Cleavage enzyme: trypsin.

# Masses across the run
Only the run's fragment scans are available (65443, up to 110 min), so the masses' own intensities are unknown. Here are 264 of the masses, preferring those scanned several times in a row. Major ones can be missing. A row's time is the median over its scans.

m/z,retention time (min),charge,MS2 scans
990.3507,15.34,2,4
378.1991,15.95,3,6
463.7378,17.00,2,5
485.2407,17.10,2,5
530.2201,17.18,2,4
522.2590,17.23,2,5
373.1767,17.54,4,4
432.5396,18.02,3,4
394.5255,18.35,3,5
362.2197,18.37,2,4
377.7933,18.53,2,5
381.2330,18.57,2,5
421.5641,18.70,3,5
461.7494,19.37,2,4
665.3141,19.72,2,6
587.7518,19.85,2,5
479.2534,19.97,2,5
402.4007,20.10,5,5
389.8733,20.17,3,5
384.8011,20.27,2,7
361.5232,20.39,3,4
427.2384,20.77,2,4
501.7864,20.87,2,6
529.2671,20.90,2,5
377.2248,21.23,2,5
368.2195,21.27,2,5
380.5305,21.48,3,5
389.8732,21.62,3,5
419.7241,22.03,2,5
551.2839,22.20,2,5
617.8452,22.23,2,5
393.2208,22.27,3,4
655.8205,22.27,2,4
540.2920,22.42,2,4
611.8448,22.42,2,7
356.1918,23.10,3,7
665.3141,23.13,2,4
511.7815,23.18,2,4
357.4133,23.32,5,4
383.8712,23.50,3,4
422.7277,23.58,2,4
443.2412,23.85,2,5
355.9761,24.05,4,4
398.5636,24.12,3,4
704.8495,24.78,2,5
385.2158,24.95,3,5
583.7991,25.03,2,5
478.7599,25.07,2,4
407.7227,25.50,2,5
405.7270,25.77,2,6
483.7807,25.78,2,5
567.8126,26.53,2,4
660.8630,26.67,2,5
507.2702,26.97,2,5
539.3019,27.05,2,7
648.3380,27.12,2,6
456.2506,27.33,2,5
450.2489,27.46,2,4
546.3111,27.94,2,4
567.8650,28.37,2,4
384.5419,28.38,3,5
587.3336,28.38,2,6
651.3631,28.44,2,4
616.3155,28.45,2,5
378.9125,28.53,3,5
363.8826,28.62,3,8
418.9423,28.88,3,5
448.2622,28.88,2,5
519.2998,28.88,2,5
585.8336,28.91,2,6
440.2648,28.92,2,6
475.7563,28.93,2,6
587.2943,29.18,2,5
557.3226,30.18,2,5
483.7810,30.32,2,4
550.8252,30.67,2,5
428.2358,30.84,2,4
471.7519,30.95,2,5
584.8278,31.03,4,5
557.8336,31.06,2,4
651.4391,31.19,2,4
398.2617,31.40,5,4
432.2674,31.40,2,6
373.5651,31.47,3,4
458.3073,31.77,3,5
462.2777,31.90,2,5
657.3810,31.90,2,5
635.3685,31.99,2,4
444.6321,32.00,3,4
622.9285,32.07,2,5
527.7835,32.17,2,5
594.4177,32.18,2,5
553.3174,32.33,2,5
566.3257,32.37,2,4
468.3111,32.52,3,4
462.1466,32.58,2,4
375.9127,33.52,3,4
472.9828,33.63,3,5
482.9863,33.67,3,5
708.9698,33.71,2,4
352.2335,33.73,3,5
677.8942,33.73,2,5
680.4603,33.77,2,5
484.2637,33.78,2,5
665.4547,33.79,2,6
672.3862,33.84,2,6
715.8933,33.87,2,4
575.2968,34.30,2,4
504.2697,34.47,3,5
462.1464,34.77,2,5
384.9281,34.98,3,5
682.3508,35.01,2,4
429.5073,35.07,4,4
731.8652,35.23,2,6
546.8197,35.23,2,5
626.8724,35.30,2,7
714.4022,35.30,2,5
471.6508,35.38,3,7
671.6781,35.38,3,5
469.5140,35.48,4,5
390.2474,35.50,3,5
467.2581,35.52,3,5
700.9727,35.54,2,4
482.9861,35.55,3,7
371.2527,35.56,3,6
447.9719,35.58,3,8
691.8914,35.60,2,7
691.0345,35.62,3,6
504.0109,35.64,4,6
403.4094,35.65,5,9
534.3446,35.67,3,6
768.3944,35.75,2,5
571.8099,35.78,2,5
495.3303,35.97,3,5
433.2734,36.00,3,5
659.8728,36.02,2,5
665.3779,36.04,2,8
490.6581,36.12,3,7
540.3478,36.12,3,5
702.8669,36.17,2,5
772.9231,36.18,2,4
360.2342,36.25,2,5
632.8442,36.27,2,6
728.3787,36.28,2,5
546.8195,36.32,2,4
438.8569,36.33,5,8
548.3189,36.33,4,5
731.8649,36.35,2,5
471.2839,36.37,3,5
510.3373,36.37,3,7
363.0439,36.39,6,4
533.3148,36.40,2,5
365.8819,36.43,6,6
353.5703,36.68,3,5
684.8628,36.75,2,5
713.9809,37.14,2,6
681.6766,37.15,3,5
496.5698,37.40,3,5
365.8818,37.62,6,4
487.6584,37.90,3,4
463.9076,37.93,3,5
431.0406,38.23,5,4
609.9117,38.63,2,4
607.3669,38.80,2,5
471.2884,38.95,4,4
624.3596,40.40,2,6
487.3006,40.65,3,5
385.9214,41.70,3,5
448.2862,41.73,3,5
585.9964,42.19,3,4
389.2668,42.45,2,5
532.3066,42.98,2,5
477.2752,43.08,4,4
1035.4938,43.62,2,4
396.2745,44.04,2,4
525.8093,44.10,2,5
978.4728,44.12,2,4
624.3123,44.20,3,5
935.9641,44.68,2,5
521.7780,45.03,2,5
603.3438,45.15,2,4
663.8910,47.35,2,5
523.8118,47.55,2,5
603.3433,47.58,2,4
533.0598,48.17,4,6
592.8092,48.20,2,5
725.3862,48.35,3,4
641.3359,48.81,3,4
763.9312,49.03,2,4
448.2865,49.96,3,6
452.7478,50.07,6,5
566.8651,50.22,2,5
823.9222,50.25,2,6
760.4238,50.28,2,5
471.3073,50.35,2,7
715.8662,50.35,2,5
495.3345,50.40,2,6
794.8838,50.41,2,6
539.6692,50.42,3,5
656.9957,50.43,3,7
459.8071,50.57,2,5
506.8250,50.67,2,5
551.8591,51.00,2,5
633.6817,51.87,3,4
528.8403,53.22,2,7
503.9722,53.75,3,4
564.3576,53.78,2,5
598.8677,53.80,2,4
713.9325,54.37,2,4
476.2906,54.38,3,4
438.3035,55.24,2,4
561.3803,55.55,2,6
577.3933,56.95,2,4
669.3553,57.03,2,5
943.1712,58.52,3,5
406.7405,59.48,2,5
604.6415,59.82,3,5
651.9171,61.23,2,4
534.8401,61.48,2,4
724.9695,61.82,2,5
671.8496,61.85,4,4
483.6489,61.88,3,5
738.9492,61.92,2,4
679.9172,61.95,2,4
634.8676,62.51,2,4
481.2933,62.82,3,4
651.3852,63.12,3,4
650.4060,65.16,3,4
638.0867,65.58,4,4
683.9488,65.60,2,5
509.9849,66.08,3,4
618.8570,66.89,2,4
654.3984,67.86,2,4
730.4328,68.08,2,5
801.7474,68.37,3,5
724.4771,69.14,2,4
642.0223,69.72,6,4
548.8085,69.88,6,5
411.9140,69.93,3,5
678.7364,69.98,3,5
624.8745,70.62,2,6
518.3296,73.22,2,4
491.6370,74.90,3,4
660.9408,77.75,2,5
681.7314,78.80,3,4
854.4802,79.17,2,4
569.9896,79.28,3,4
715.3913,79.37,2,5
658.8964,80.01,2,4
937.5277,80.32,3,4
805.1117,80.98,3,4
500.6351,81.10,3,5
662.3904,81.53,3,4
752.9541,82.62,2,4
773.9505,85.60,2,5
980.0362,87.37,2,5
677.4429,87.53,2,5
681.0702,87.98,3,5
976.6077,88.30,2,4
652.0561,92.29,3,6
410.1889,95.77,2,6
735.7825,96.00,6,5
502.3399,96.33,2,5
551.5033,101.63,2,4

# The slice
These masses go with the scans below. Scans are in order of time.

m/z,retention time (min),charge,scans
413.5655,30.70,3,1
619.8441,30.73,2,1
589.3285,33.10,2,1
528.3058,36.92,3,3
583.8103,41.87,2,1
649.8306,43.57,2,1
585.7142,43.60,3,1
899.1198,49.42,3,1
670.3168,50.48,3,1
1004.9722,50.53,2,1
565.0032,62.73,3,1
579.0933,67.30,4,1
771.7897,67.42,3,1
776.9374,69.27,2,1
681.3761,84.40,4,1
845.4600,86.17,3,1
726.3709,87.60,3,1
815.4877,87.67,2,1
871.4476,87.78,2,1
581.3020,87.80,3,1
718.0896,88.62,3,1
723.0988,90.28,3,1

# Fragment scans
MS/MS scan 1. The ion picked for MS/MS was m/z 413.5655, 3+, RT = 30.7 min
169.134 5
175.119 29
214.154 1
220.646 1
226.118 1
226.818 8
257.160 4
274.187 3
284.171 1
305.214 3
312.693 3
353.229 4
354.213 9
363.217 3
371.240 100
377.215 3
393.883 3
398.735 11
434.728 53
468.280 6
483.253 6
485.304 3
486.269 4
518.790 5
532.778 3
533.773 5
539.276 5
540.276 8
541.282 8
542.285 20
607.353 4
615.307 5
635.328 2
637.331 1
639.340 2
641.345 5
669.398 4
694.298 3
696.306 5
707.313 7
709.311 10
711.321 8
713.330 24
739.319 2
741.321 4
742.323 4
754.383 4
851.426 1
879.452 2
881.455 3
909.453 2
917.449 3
Annotation: y(1) (175.119), y(2)-NH3 (257.160), y(2) (274.187), tag ion (305.214), b(2)++ (312.693), y(3)-H2O (353.229), y(3)-NH3 (354.213), y(3) (371.240), b(3)++ (377.215), b(4)++ (434.728), b(1) (468.280), b(5)++ (483.253), y(4) (486.269), b(2)-NH3 (607.353), y(5) (615.307), y(6)-NH3 (754.383), b(4)-NH3 (851.426)
Match: [+304.2071]-YREDPVR
Certainty: confident, 99%

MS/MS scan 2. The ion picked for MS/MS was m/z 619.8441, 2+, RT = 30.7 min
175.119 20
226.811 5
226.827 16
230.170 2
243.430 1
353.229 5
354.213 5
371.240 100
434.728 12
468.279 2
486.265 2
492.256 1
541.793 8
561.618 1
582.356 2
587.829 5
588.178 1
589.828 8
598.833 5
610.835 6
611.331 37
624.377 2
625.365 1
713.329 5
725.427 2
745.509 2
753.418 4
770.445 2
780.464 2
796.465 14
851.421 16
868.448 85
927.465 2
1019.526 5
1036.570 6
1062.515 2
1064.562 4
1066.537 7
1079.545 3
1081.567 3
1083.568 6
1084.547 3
Same neutral mass as scan 1, at another charge and at about the same time. The peaks in common include that scan's b(1), b(4)++, y(1), y(3) and y(4).
Annotation: y(1) (175.119), y(3)-H2O (353.229), y(3)-NH3 (354.213), y(3) (371.240), b(4)++ (434.728), b(1) (468.279), y(4) (486.265), parent-H2O++ (610.835), parent-NH3++ (611.331), b(2) (624.377), a(3) (725.427), b(3) (753.418), b(4)-NH3 (851.421), b(4) (868.448), a(6) (1036.570), b(6) (1064.562)
Match: [+304.2071]-YREDPVR
Certainty: fairly confident, 90%

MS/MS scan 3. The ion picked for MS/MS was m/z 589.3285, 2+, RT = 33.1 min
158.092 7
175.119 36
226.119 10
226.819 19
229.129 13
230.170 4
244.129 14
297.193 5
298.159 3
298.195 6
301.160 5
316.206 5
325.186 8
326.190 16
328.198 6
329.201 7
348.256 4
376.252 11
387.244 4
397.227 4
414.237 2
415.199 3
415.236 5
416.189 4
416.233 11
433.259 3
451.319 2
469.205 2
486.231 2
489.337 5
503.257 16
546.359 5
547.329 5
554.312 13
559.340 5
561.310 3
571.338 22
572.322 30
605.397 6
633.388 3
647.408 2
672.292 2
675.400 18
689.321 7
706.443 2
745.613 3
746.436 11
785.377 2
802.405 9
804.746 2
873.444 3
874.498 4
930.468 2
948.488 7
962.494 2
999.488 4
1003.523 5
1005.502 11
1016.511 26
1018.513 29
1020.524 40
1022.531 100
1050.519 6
Annotation: y(1)-NH3 (158.092), y(1) (175.119), a(1) (348.256), b(1) (376.252), y(4)-NH3 (486.231), b(2) (489.337), y(4) (503.257), b(3) (546.359), a(4) (647.408), y(6)-NH3 (672.292), b(4) (675.400), y(6) (689.321), b(5) (746.436), y(7)-NH3 (785.377), y(7) (802.405), b(6) (874.498)
Match: [+304.2071]-AIGEAQER
Certainty: confident, 99%

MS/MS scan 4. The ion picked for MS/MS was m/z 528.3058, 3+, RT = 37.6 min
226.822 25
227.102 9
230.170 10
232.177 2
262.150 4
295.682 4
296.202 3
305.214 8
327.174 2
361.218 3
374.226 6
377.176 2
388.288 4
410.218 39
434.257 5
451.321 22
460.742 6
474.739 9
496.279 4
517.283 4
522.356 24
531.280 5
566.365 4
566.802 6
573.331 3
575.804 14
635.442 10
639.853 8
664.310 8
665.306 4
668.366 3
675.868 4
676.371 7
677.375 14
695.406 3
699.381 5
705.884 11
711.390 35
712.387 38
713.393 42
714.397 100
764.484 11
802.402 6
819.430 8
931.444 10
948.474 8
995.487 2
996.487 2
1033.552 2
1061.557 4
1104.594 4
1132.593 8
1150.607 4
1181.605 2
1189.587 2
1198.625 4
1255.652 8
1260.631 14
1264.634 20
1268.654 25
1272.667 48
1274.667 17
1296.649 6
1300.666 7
Annotation: b(2)++ (295.682), tag ion (305.214), b(4)++ (410.218), b(1) (434.257), y(1) (451.321), b(5)++ (474.739), y(2) (522.356), b(6)++ (531.280), b(7)++ (566.802), b(2)-NH3 (573.331), y(3) (635.442), y(4) (764.484), b(4)-NH3 (802.402), b(4) (819.430), b(5)-NH3 (931.444), b(5) (948.474), b(6) (1061.557), a(7) (1104.594), b(7) (1132.593)
Match: [+304.2071]-ERNDELAK[+304.2071]
Certainty: confident, 99%

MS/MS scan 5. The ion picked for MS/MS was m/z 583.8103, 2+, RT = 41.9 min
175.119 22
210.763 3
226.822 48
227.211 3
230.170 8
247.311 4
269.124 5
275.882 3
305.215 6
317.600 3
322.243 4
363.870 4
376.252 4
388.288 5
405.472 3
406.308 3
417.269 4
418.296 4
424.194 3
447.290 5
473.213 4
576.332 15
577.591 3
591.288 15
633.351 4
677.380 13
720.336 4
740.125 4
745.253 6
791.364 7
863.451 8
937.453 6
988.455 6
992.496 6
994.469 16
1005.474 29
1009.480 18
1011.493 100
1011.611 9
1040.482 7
Annotation: y(1) (175.119), tag ion (305.215), b(1) (376.252), b(2) (447.290), y(3)-NH3 (473.213), b(3) (576.332), y(4) (591.288), b(4) (677.380), y(5) (720.336), y(6) (791.364), b(5) (863.451), b(6) (992.496)
Match: [+304.2071]-AAETWER
Certainty: confident, 99%

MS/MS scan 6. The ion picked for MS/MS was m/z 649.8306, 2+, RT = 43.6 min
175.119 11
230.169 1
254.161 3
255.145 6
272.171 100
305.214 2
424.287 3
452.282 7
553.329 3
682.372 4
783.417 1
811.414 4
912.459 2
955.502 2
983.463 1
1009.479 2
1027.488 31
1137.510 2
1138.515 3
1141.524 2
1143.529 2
Annotation: y(1) (175.119), y(2)-H2O (254.161), y(2)-NH3 (255.145), y(2) (272.171), tag ion (305.214), a(1) (424.287), b(1) (452.282), b(2) (553.329), b(3) (682.372), a(4) (783.417), b(4) (811.414), b(5) (912.459), b(6)-H2O (1009.479), b(6) (1027.488)
Match: [+304.2071]-FTEETDPR
Certainty: confident, 99%

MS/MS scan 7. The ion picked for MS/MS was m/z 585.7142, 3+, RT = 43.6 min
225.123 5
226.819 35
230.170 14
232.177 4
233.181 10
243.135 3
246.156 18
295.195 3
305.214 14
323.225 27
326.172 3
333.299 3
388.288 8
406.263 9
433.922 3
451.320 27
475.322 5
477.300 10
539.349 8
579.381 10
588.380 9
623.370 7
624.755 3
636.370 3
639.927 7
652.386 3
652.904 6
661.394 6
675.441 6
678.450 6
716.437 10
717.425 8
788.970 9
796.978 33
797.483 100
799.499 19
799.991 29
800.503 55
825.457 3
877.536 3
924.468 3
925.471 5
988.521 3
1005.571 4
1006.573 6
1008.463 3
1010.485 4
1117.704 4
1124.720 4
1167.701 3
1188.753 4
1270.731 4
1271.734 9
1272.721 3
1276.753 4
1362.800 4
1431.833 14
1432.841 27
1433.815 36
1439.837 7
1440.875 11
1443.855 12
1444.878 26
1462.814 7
Annotation: tag ion (305.214), b(1) (406.263), y(1) (451.320), b(2) (477.300), b(5)++ (539.349), y(3) (579.381), y(7)++ (639.927), y(8)++ (675.441), y(4) (678.450)
Match: [+304.2071]-TAPAK[+304.2071]VGAK[+304.2071]
Certainty: leaning, 75%

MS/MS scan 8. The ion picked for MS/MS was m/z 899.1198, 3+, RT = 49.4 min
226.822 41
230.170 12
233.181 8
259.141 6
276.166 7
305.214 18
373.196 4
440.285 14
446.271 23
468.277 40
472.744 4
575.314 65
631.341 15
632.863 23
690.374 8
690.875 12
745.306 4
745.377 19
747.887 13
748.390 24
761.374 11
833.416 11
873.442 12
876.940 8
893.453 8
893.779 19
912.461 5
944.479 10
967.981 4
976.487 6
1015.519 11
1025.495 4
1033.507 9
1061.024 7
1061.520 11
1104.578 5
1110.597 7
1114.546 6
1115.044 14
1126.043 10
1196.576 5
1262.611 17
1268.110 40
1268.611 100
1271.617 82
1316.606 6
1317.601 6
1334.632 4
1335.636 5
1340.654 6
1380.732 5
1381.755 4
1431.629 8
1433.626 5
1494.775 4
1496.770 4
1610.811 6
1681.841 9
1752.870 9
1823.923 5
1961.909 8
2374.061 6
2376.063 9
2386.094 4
Annotation: y(2)-NH3 (259.141), y(2) (276.166), tag ion (305.214), a(1) (440.285), y(4) (446.271), b(1) (468.277), y(5) (575.314), b(2) (631.341), y(9)++ (632.863), y(10)++ (690.374), y(10)++ isotope (690.875), b(3) (745.377), y(11)++ (747.887), y(7) (761.374), b(4) (873.442), parent-NH3+++ (893.453), b(5) (944.479), b(12)++ (967.981), b(6) (1015.519), b(14)++ (1061.024), b(14)++ isotope (1061.520), y(18)++ (1114.546), y(18)++ isotope (1115.044), b(9) (1316.606), b(9) isotope (1317.601), b(10) (1431.629), y(11) (1494.775)
Match: [+304.2071]-YYNQAAADDDK[+304.2071]AADEAVTR
Certainty: confident, 99%

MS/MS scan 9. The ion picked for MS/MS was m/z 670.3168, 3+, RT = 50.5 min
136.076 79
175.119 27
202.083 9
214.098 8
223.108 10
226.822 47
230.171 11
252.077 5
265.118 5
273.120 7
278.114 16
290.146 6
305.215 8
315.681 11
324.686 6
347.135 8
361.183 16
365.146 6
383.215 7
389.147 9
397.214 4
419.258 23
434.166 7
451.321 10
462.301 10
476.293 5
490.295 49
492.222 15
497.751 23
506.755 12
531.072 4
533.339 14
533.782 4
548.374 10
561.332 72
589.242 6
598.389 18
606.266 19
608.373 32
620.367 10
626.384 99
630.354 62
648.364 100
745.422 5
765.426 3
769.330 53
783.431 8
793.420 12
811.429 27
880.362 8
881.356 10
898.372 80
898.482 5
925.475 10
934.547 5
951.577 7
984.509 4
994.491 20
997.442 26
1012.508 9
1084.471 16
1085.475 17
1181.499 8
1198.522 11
Annotation: imm Y (136.076), y(1) (175.119), int. NS (202.083), y(2)-NH3 (273.120), int. YN (278.114), y(2) (290.146), tag ion (305.215), int. SYN-H2O (347.135), y(3) (361.183), int. SYN (365.146), b(1) (419.258), a(2) (462.301), b(2) (490.295), y(4) (492.222), a(3) (533.339), b(3) (561.332), y(5)-NH3 (589.242), y(5) (606.266), a(4) (620.367), b(4)-H2O (630.354), b(4) (648.364), y(6) (769.330), a(5) (783.431), b(5)-H2O (793.420), b(5) (811.429), y(7)-H2O (880.362), y(7) (898.372), b(6) (925.475), a(7) (984.509), b(7)-H2O (994.491), y(8) (997.442), b(7) (1012.508), y(9) (1084.471), y(9) isotope (1085.475), y(10)-NH3 (1181.499), y(10) (1198.522)
Match: [+304.2071]-NAASYNSVEYNMADR
Certainty: confident, 99%

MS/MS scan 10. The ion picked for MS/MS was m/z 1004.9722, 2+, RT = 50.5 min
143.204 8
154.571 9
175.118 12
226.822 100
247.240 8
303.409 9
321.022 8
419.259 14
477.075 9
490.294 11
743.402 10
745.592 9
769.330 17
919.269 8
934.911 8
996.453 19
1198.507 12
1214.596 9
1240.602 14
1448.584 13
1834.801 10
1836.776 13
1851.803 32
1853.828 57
Same neutral mass as scan 9, at another charge and at about the same time. The peaks in common include scan 9's b(1), b(2), y(1), y(6) and y(10).
Annotation: y(1) (175.118), b(1) (419.259), b(2) (490.294), y(6) (769.330), parent-NH3++ (996.453), y(10) (1198.507), b(9) (1240.602), y(12) (1448.584), b(14) (1834.801)
Match: [+304.2071]-NAASYNSVEYNMADR
Certainty: fairly confident, 90%

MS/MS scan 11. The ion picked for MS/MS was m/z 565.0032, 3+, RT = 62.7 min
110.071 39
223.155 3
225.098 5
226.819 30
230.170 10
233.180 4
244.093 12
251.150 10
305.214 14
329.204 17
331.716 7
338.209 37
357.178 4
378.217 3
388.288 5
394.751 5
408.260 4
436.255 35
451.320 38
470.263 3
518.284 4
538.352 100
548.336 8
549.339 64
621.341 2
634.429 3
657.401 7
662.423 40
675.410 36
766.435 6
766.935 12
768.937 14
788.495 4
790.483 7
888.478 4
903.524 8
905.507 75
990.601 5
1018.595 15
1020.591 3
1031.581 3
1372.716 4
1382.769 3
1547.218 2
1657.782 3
Annotation: imm H (110.071), int. IH-CO (223.155), int. HS (225.098), int. QD (244.093), int. IH (251.150), tag ion (305.214), y(3)-H2O++ (329.204), y(3)++ (338.209), int. IQD (357.178), y(4)++ (394.751), a(1) (408.260), b(1) (436.255), y(1) (451.320), int. LIQD (470.263), y(2) (538.352), b(2) (549.339), a(3) (634.429), y(3)-H2O (657.401), b(3) (662.423), y(3) (675.410), y(4) (788.495), b(4) (790.483), b(5)-NH3 (888.478), y(5) (903.524), b(5) (905.507), a(6) (990.601), b(6) (1018.595), y(6) (1031.581)
Match: [+304.2071]-MLIQDIHSK[+304.2071]
Certainty: confident, 99%

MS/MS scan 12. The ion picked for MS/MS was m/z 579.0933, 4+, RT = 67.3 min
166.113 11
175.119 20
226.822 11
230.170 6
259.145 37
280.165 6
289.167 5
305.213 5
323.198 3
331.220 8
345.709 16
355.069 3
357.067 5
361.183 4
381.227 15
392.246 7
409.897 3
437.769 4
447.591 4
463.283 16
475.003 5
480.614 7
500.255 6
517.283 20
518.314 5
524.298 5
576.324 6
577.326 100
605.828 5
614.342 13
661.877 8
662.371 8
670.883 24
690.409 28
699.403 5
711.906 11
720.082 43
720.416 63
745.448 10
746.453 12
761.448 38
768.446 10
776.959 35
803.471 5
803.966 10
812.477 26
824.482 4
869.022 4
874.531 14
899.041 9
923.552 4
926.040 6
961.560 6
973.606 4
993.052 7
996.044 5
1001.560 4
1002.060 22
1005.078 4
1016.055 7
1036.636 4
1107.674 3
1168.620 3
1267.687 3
Annotation: y(2)++ (166.113), y(1) (175.119), y(4)++ (259.145), tag ion (305.213), y(2) (331.220), b(1) (392.246), y(7)+++ (409.897), y(8)+++ (447.591), b(2) (463.283), y(9)+++ (480.614), y(4)-NH3 (500.255), y(4) (517.283), y(10)+++ (518.314), y(6)-NH3++ (524.298), b(3) (577.326), y(7)-NH3++ (605.828), y(7)++ (614.342), y(8)-H2O++ (661.877), y(8)-NH3++ (662.371), y(8)++ (670.883), b(4) (690.409), y(9)-NH3++ (711.906), y(9)++ (720.416), b(5) (761.448), y(10)-NH3++ (768.446), y(10)++ (776.959), y(11)-H2O++ (803.471), y(11)-NH3++ (803.966), y(11)++ (812.477), int. LYK[+304.2071]D (824.482), y(12)++ (869.022), b(6) (874.531), b(11)++ (899.041), y(13)++ (926.040), y(14)++ (961.560), b(7) (973.606)
Match: [+304.2071]-SANIALVLYK[+304.2071]DGERR
Certainty: confident, 99%

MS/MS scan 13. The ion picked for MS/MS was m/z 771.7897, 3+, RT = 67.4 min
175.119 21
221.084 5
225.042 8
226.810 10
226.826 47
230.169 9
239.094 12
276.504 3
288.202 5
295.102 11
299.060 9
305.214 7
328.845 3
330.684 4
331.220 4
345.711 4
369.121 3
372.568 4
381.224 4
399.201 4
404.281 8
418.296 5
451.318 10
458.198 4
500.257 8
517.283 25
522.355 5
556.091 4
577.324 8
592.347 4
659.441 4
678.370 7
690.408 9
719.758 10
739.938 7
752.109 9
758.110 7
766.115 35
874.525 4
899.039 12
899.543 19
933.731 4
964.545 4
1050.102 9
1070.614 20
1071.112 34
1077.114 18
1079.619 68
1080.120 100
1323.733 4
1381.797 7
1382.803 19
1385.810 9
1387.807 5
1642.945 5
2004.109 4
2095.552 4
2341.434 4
Same neutral mass as scan 12, in a different charge state and at about the same time. Shared peaks include scan 12's b(3), b(4), b(6), b(11)++, y(1), y(2) and y(4).
Annotation: y(1) (175.119), tag ion (305.214), y(2) (331.220), y(4)-NH3 (500.257), y(4) (517.283), b(3) (577.324), b(4) (690.408), parent-NH3+++ (766.115), b(6) (874.525), b(11)++ (899.039), b(11)++ isotope (899.543), y(8)-NH3 (1323.733)
Match: [+304.2071]-SANIALVLYK[+304.2071]DGERR
Certainty: fairly confident, 90%

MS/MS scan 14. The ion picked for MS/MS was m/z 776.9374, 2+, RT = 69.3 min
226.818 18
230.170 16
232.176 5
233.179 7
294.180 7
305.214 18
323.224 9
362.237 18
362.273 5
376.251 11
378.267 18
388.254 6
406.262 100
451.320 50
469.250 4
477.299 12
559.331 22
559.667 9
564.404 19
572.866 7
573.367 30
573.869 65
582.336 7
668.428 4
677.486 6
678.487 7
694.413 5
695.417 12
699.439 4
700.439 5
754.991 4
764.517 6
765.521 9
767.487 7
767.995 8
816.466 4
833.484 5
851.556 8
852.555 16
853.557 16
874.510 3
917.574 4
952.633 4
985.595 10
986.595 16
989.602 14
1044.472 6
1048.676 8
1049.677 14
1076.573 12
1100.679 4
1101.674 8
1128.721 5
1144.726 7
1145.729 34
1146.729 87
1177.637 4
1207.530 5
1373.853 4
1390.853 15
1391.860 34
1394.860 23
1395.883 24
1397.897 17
Annotation: tag ion (305.214), b(1) (376.251), y(1) (451.320), b(2) (477.299), y(4) (816.466), y(6) (1076.573), y(7) (1177.637)
Match: [+304.2071]-ATPYSFMK[+304.2071]
Certainty: tentative, 45%
Looks chimeric with: [+304.2071]-TPPVSSLIK[+304.2071] [z=2] - y(2) (564.404), y(3) (677.486), b(4) (699.439), y(4) (764.517), y(5) (851.556), y(8) (1144.726)

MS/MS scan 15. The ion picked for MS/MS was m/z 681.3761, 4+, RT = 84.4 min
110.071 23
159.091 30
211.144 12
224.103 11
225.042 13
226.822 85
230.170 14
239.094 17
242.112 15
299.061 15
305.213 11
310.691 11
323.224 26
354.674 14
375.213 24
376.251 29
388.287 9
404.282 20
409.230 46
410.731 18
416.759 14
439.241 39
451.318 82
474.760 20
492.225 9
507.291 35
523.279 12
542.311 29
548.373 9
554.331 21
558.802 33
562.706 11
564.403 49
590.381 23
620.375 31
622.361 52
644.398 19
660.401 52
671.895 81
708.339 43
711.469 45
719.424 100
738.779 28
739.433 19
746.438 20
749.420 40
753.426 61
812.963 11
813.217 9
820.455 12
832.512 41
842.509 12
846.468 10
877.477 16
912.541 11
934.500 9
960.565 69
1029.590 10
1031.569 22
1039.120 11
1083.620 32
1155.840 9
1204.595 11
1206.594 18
Annotation: imm H (110.071), imm W (159.091), tag ion (305.213), y(6)++ (354.674), y(3) (409.230), b(5)++ (622.361), b(6)++ (671.895), y(6) (708.339), b(7)++ (753.426), b(8)++ (846.468), y(8) (934.500), y(9) (1031.569)
Match: [+304.2071]-K[+304.2071]ETFEVYWPLLPSDPHR
Certainty: fairly confident, 90%
Looks chimeric with: [+304.2071]-VSVEIQPGSMFLK[+304.2071] [z=3] - y(1) (451.318), y(2) (564.403), b(3) (590.381), y(3) (711.469), b(4) (719.424), b(5) (832.512), y(4) (842.509), b(6) (960.565), y(7) (1083.620)

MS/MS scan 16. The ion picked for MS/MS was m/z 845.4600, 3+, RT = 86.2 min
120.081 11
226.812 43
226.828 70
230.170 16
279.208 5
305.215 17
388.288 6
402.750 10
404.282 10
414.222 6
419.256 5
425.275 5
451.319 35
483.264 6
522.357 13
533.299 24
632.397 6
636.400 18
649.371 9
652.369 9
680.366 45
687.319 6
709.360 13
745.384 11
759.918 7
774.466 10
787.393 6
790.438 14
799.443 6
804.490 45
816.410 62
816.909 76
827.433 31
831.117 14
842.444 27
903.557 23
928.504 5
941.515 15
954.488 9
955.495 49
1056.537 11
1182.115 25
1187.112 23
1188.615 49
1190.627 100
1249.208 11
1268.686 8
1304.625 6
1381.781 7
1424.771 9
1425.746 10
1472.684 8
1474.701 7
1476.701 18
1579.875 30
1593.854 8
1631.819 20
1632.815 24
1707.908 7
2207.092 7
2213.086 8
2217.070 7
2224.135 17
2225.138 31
Annotation: none made
Match: no reliable match

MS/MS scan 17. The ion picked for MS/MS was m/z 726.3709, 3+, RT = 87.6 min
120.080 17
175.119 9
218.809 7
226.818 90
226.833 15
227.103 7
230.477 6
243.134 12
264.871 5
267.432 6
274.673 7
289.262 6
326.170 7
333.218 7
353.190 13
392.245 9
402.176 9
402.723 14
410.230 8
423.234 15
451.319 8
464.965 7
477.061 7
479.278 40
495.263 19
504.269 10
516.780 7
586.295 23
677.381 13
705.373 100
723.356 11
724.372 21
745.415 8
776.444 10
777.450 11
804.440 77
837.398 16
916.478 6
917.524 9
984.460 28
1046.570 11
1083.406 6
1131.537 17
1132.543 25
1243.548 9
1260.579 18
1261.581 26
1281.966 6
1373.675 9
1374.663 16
Annotation: imm F (120.080), y(1) (175.119), int. PE (227.103), int. LE (243.134), int. PEV (326.170), b(1) (392.245), y(3) (423.234), b(2) (479.278), y(4) (586.295), a(4) (677.381), b(4) (705.373), y(5) (723.356), a(5) (776.444), b(5) (804.440), y(6) (837.398), b(6) (917.524), y(7) (984.460), b(7) (1046.570), y(8) (1131.537), y(9)-NH3 (1243.548), y(9) (1260.579), y(9) isotope (1261.581), y(10) (1373.675)
Match: [+304.2071]-SSPEVLEFFNHYFTR
Certainty: confident, 99%

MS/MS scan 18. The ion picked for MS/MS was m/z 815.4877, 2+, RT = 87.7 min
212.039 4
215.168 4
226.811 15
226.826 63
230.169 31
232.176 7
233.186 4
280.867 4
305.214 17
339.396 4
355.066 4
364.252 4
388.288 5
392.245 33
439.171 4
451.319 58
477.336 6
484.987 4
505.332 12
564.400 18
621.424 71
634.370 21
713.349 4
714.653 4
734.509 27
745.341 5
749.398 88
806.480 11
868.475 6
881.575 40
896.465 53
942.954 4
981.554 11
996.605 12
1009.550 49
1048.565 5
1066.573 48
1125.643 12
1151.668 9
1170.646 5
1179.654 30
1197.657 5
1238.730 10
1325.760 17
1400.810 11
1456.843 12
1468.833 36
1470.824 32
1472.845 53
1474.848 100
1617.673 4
Annotation: tag ion (305.214), a(1) (364.252), b(1) (392.245), y(1) (451.319), a(2) (477.336), b(2) (505.332), y(2) (564.400), y(3) (621.424), b(3) (634.370), y(4) (734.509), b(4) (749.398), parent-H2O++ (806.480), a(5) (868.475), y(5) (881.575), b(5) (896.465), a(6) (981.554), y(6) (996.605), b(6) (1009.550), b(7)-H2O (1048.565), b(7) (1066.573), y(7) (1125.643), a(8) (1151.668), b(8) (1179.654), y(8) (1238.730)
Match: [+304.2071]-SLEDFLGLK[+304.2071]
Certainty: confident, 99%

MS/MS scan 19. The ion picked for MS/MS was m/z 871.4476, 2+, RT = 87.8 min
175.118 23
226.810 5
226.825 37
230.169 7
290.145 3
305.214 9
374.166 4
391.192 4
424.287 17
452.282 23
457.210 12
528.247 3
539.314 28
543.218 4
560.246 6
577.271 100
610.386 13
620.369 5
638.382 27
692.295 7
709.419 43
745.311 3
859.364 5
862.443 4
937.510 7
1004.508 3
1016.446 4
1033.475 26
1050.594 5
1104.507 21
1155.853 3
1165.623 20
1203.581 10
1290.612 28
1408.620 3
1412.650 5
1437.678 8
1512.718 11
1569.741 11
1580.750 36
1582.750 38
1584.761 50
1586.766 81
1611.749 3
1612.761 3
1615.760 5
Annotation: y(1) (175.118), y(2) (290.145), tag ion (305.214), y(3)-NH3 (374.166), y(3) (391.192), a(1) (424.287), b(1) (452.282), int. PMLD (457.210), b(2) (539.314), y(4)-NH3 (560.246), y(4) (577.271), a(3) (610.386), b(3)-H2O (620.369), b(3) (638.382), y(5) (692.295), b(4) (709.419), parent-H2O++ (862.443), b(6) (937.510), y(8)-NH3 (1016.446), y(8) (1033.475), b(7) (1050.594), y(9) (1104.507), b(8) (1165.623), y(10) (1203.581), y(11) (1290.612)
Match: [+304.2071]-FSVAPMLDWTDR
Certainty: confident, 99%

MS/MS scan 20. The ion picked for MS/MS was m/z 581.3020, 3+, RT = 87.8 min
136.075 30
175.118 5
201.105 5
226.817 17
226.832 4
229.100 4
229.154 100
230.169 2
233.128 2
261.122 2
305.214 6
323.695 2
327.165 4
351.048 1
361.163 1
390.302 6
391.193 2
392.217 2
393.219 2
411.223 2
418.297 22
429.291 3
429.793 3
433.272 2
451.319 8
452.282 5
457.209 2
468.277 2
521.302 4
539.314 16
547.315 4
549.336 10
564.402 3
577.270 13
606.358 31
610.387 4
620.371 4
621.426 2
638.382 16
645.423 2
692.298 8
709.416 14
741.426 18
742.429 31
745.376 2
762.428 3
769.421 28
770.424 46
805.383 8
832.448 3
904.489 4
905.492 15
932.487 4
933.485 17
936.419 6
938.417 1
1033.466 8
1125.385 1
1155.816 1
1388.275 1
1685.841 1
The same neutral mass as scan 19, in a different charge state and at about the same time. The peaks in common include scan 19's b(2), b(3), b(4), y(1), y(3), y(4), y(5) and y(8).
Annotation: y(1) (175.118), tag ion (305.214), y(3) (391.193), b(1) (452.282), b(2)-H2O (521.302), b(2) (539.314), y(4) (577.270), a(3) (610.387), b(3)-H2O (620.371), b(3) (638.382), y(5) (692.298), b(4) (709.416), y(6) (805.383), y(7) (936.419), y(8) (1033.466)
Match: [+304.2071]-FSVAPMLDWTDR
Certainty: confident, 99%

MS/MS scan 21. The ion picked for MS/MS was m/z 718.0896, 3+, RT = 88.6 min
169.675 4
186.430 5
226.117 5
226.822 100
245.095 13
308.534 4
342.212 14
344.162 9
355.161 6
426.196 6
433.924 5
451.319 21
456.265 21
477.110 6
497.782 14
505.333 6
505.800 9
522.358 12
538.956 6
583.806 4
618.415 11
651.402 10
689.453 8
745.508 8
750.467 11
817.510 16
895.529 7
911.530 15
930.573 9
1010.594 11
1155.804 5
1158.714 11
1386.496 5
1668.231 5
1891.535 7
Annotation: int. PM[+15.9949]V (344.162), y(1) (451.319), y(6)++ (497.782), b(2) (505.333), y(2) (522.358), b(3) (618.415), y(3) (651.402), b(4) (689.453), y(4) (750.467), b(5) (817.510), b(8) (1158.714)
Match: [+304.2071]-VTLAQLLDPM[+15.9949]VEAK[+304.2071]
Certainty: confident, 99%

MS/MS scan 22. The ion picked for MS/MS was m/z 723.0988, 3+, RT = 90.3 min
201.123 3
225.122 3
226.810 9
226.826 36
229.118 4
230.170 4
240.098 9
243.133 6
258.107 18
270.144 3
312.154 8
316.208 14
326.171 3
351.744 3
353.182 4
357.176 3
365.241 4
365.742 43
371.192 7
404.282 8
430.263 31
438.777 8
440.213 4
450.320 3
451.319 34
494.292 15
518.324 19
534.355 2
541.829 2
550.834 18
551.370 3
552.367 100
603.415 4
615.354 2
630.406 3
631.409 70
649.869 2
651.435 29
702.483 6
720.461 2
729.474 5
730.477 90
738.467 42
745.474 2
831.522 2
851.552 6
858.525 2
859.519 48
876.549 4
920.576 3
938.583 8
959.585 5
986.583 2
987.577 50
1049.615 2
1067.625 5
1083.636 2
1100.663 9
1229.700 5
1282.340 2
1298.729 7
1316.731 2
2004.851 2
Annotation: int. SL (201.123), int. LE-H2O (225.122), int. VE (229.118), int. EQ-H2O (240.098), int. LE (243.133), int. EQ (258.107), int. EQL-H2O (353.182), int. VEQ (357.176), int. EQL (371.192), b(1) (404.282), y(1) (451.319), b(2) (518.324), y(2)-H2O (534.355), y(2) (552.367), a(3) (603.415), b(3) (631.409), y(3) (651.435), a(4) (702.483), y(4)-H2O (720.461), b(4) (730.477), y(4) (738.467), a(5) (831.522), y(5) (851.552), b(5) (859.519), y(6)-H2O (920.576), y(6) (938.583), a(6) (959.585), b(6) (987.577), y(7)-H2O (1049.615), y(7) (1067.625), b(7)-NH3 (1083.636), b(7) (1100.663), b(8) (1229.700), b(9)-H2O (1298.729), b(9) (1316.731)
Match: [+304.2071]-VNLVEQLESLSVTK[+304.2071]
Certainty: confident, 99%

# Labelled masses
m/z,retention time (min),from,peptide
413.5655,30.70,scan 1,[+304.2071]-YREDPVR
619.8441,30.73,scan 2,[+304.2071]-YREDPVR
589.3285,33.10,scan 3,[+304.2071]-AIGEAQER
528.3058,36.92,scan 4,[+304.2071]-ERNDELAK[+304.2071]
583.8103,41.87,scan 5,[+304.2071]-AAETWER
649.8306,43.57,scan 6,[+304.2071]-FTEETDPR
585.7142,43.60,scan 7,[+304.2071]-TAPAK[+304.2071]VGAK[+304.2071] (uncertain)
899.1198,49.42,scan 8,[+304.2071]-YYNQAAADDDK[+304.2071]AADEAVTR
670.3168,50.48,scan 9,[+304.2071]-NAASYNSVEYNMADR
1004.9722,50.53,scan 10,[+304.2071]-NAASYNSVEYNMADR
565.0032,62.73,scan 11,[+304.2071]-MLIQDIHSK[+304.2071]
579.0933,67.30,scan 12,[+304.2071]-SANIALVLYK[+304.2071]DGERR
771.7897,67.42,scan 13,[+304.2071]-SANIALVLYK[+304.2071]DGERR
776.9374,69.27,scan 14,[+304.2071]-ATPYSFMK[+304.2071] (only a guess)
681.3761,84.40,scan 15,[+304.2071]-K[+304.2071]ETFEVYWPLLPSDPHR
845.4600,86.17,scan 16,unknown
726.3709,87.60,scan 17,[+304.2071]-SSPEVLEFFNHYFTR
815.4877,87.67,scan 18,[+304.2071]-SLEDFLGLK[+304.2071]
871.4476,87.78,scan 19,[+304.2071]-FSVAPMLDWTDR
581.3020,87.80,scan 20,[+304.2071]-FSVAPMLDWTDR
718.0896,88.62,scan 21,[+304.2071]-VTLAQLLDPM[+15.9949]VEAK[+304.2071]
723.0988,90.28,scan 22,[+304.2071]-VNLVEQLESLSVTK[+304.2071]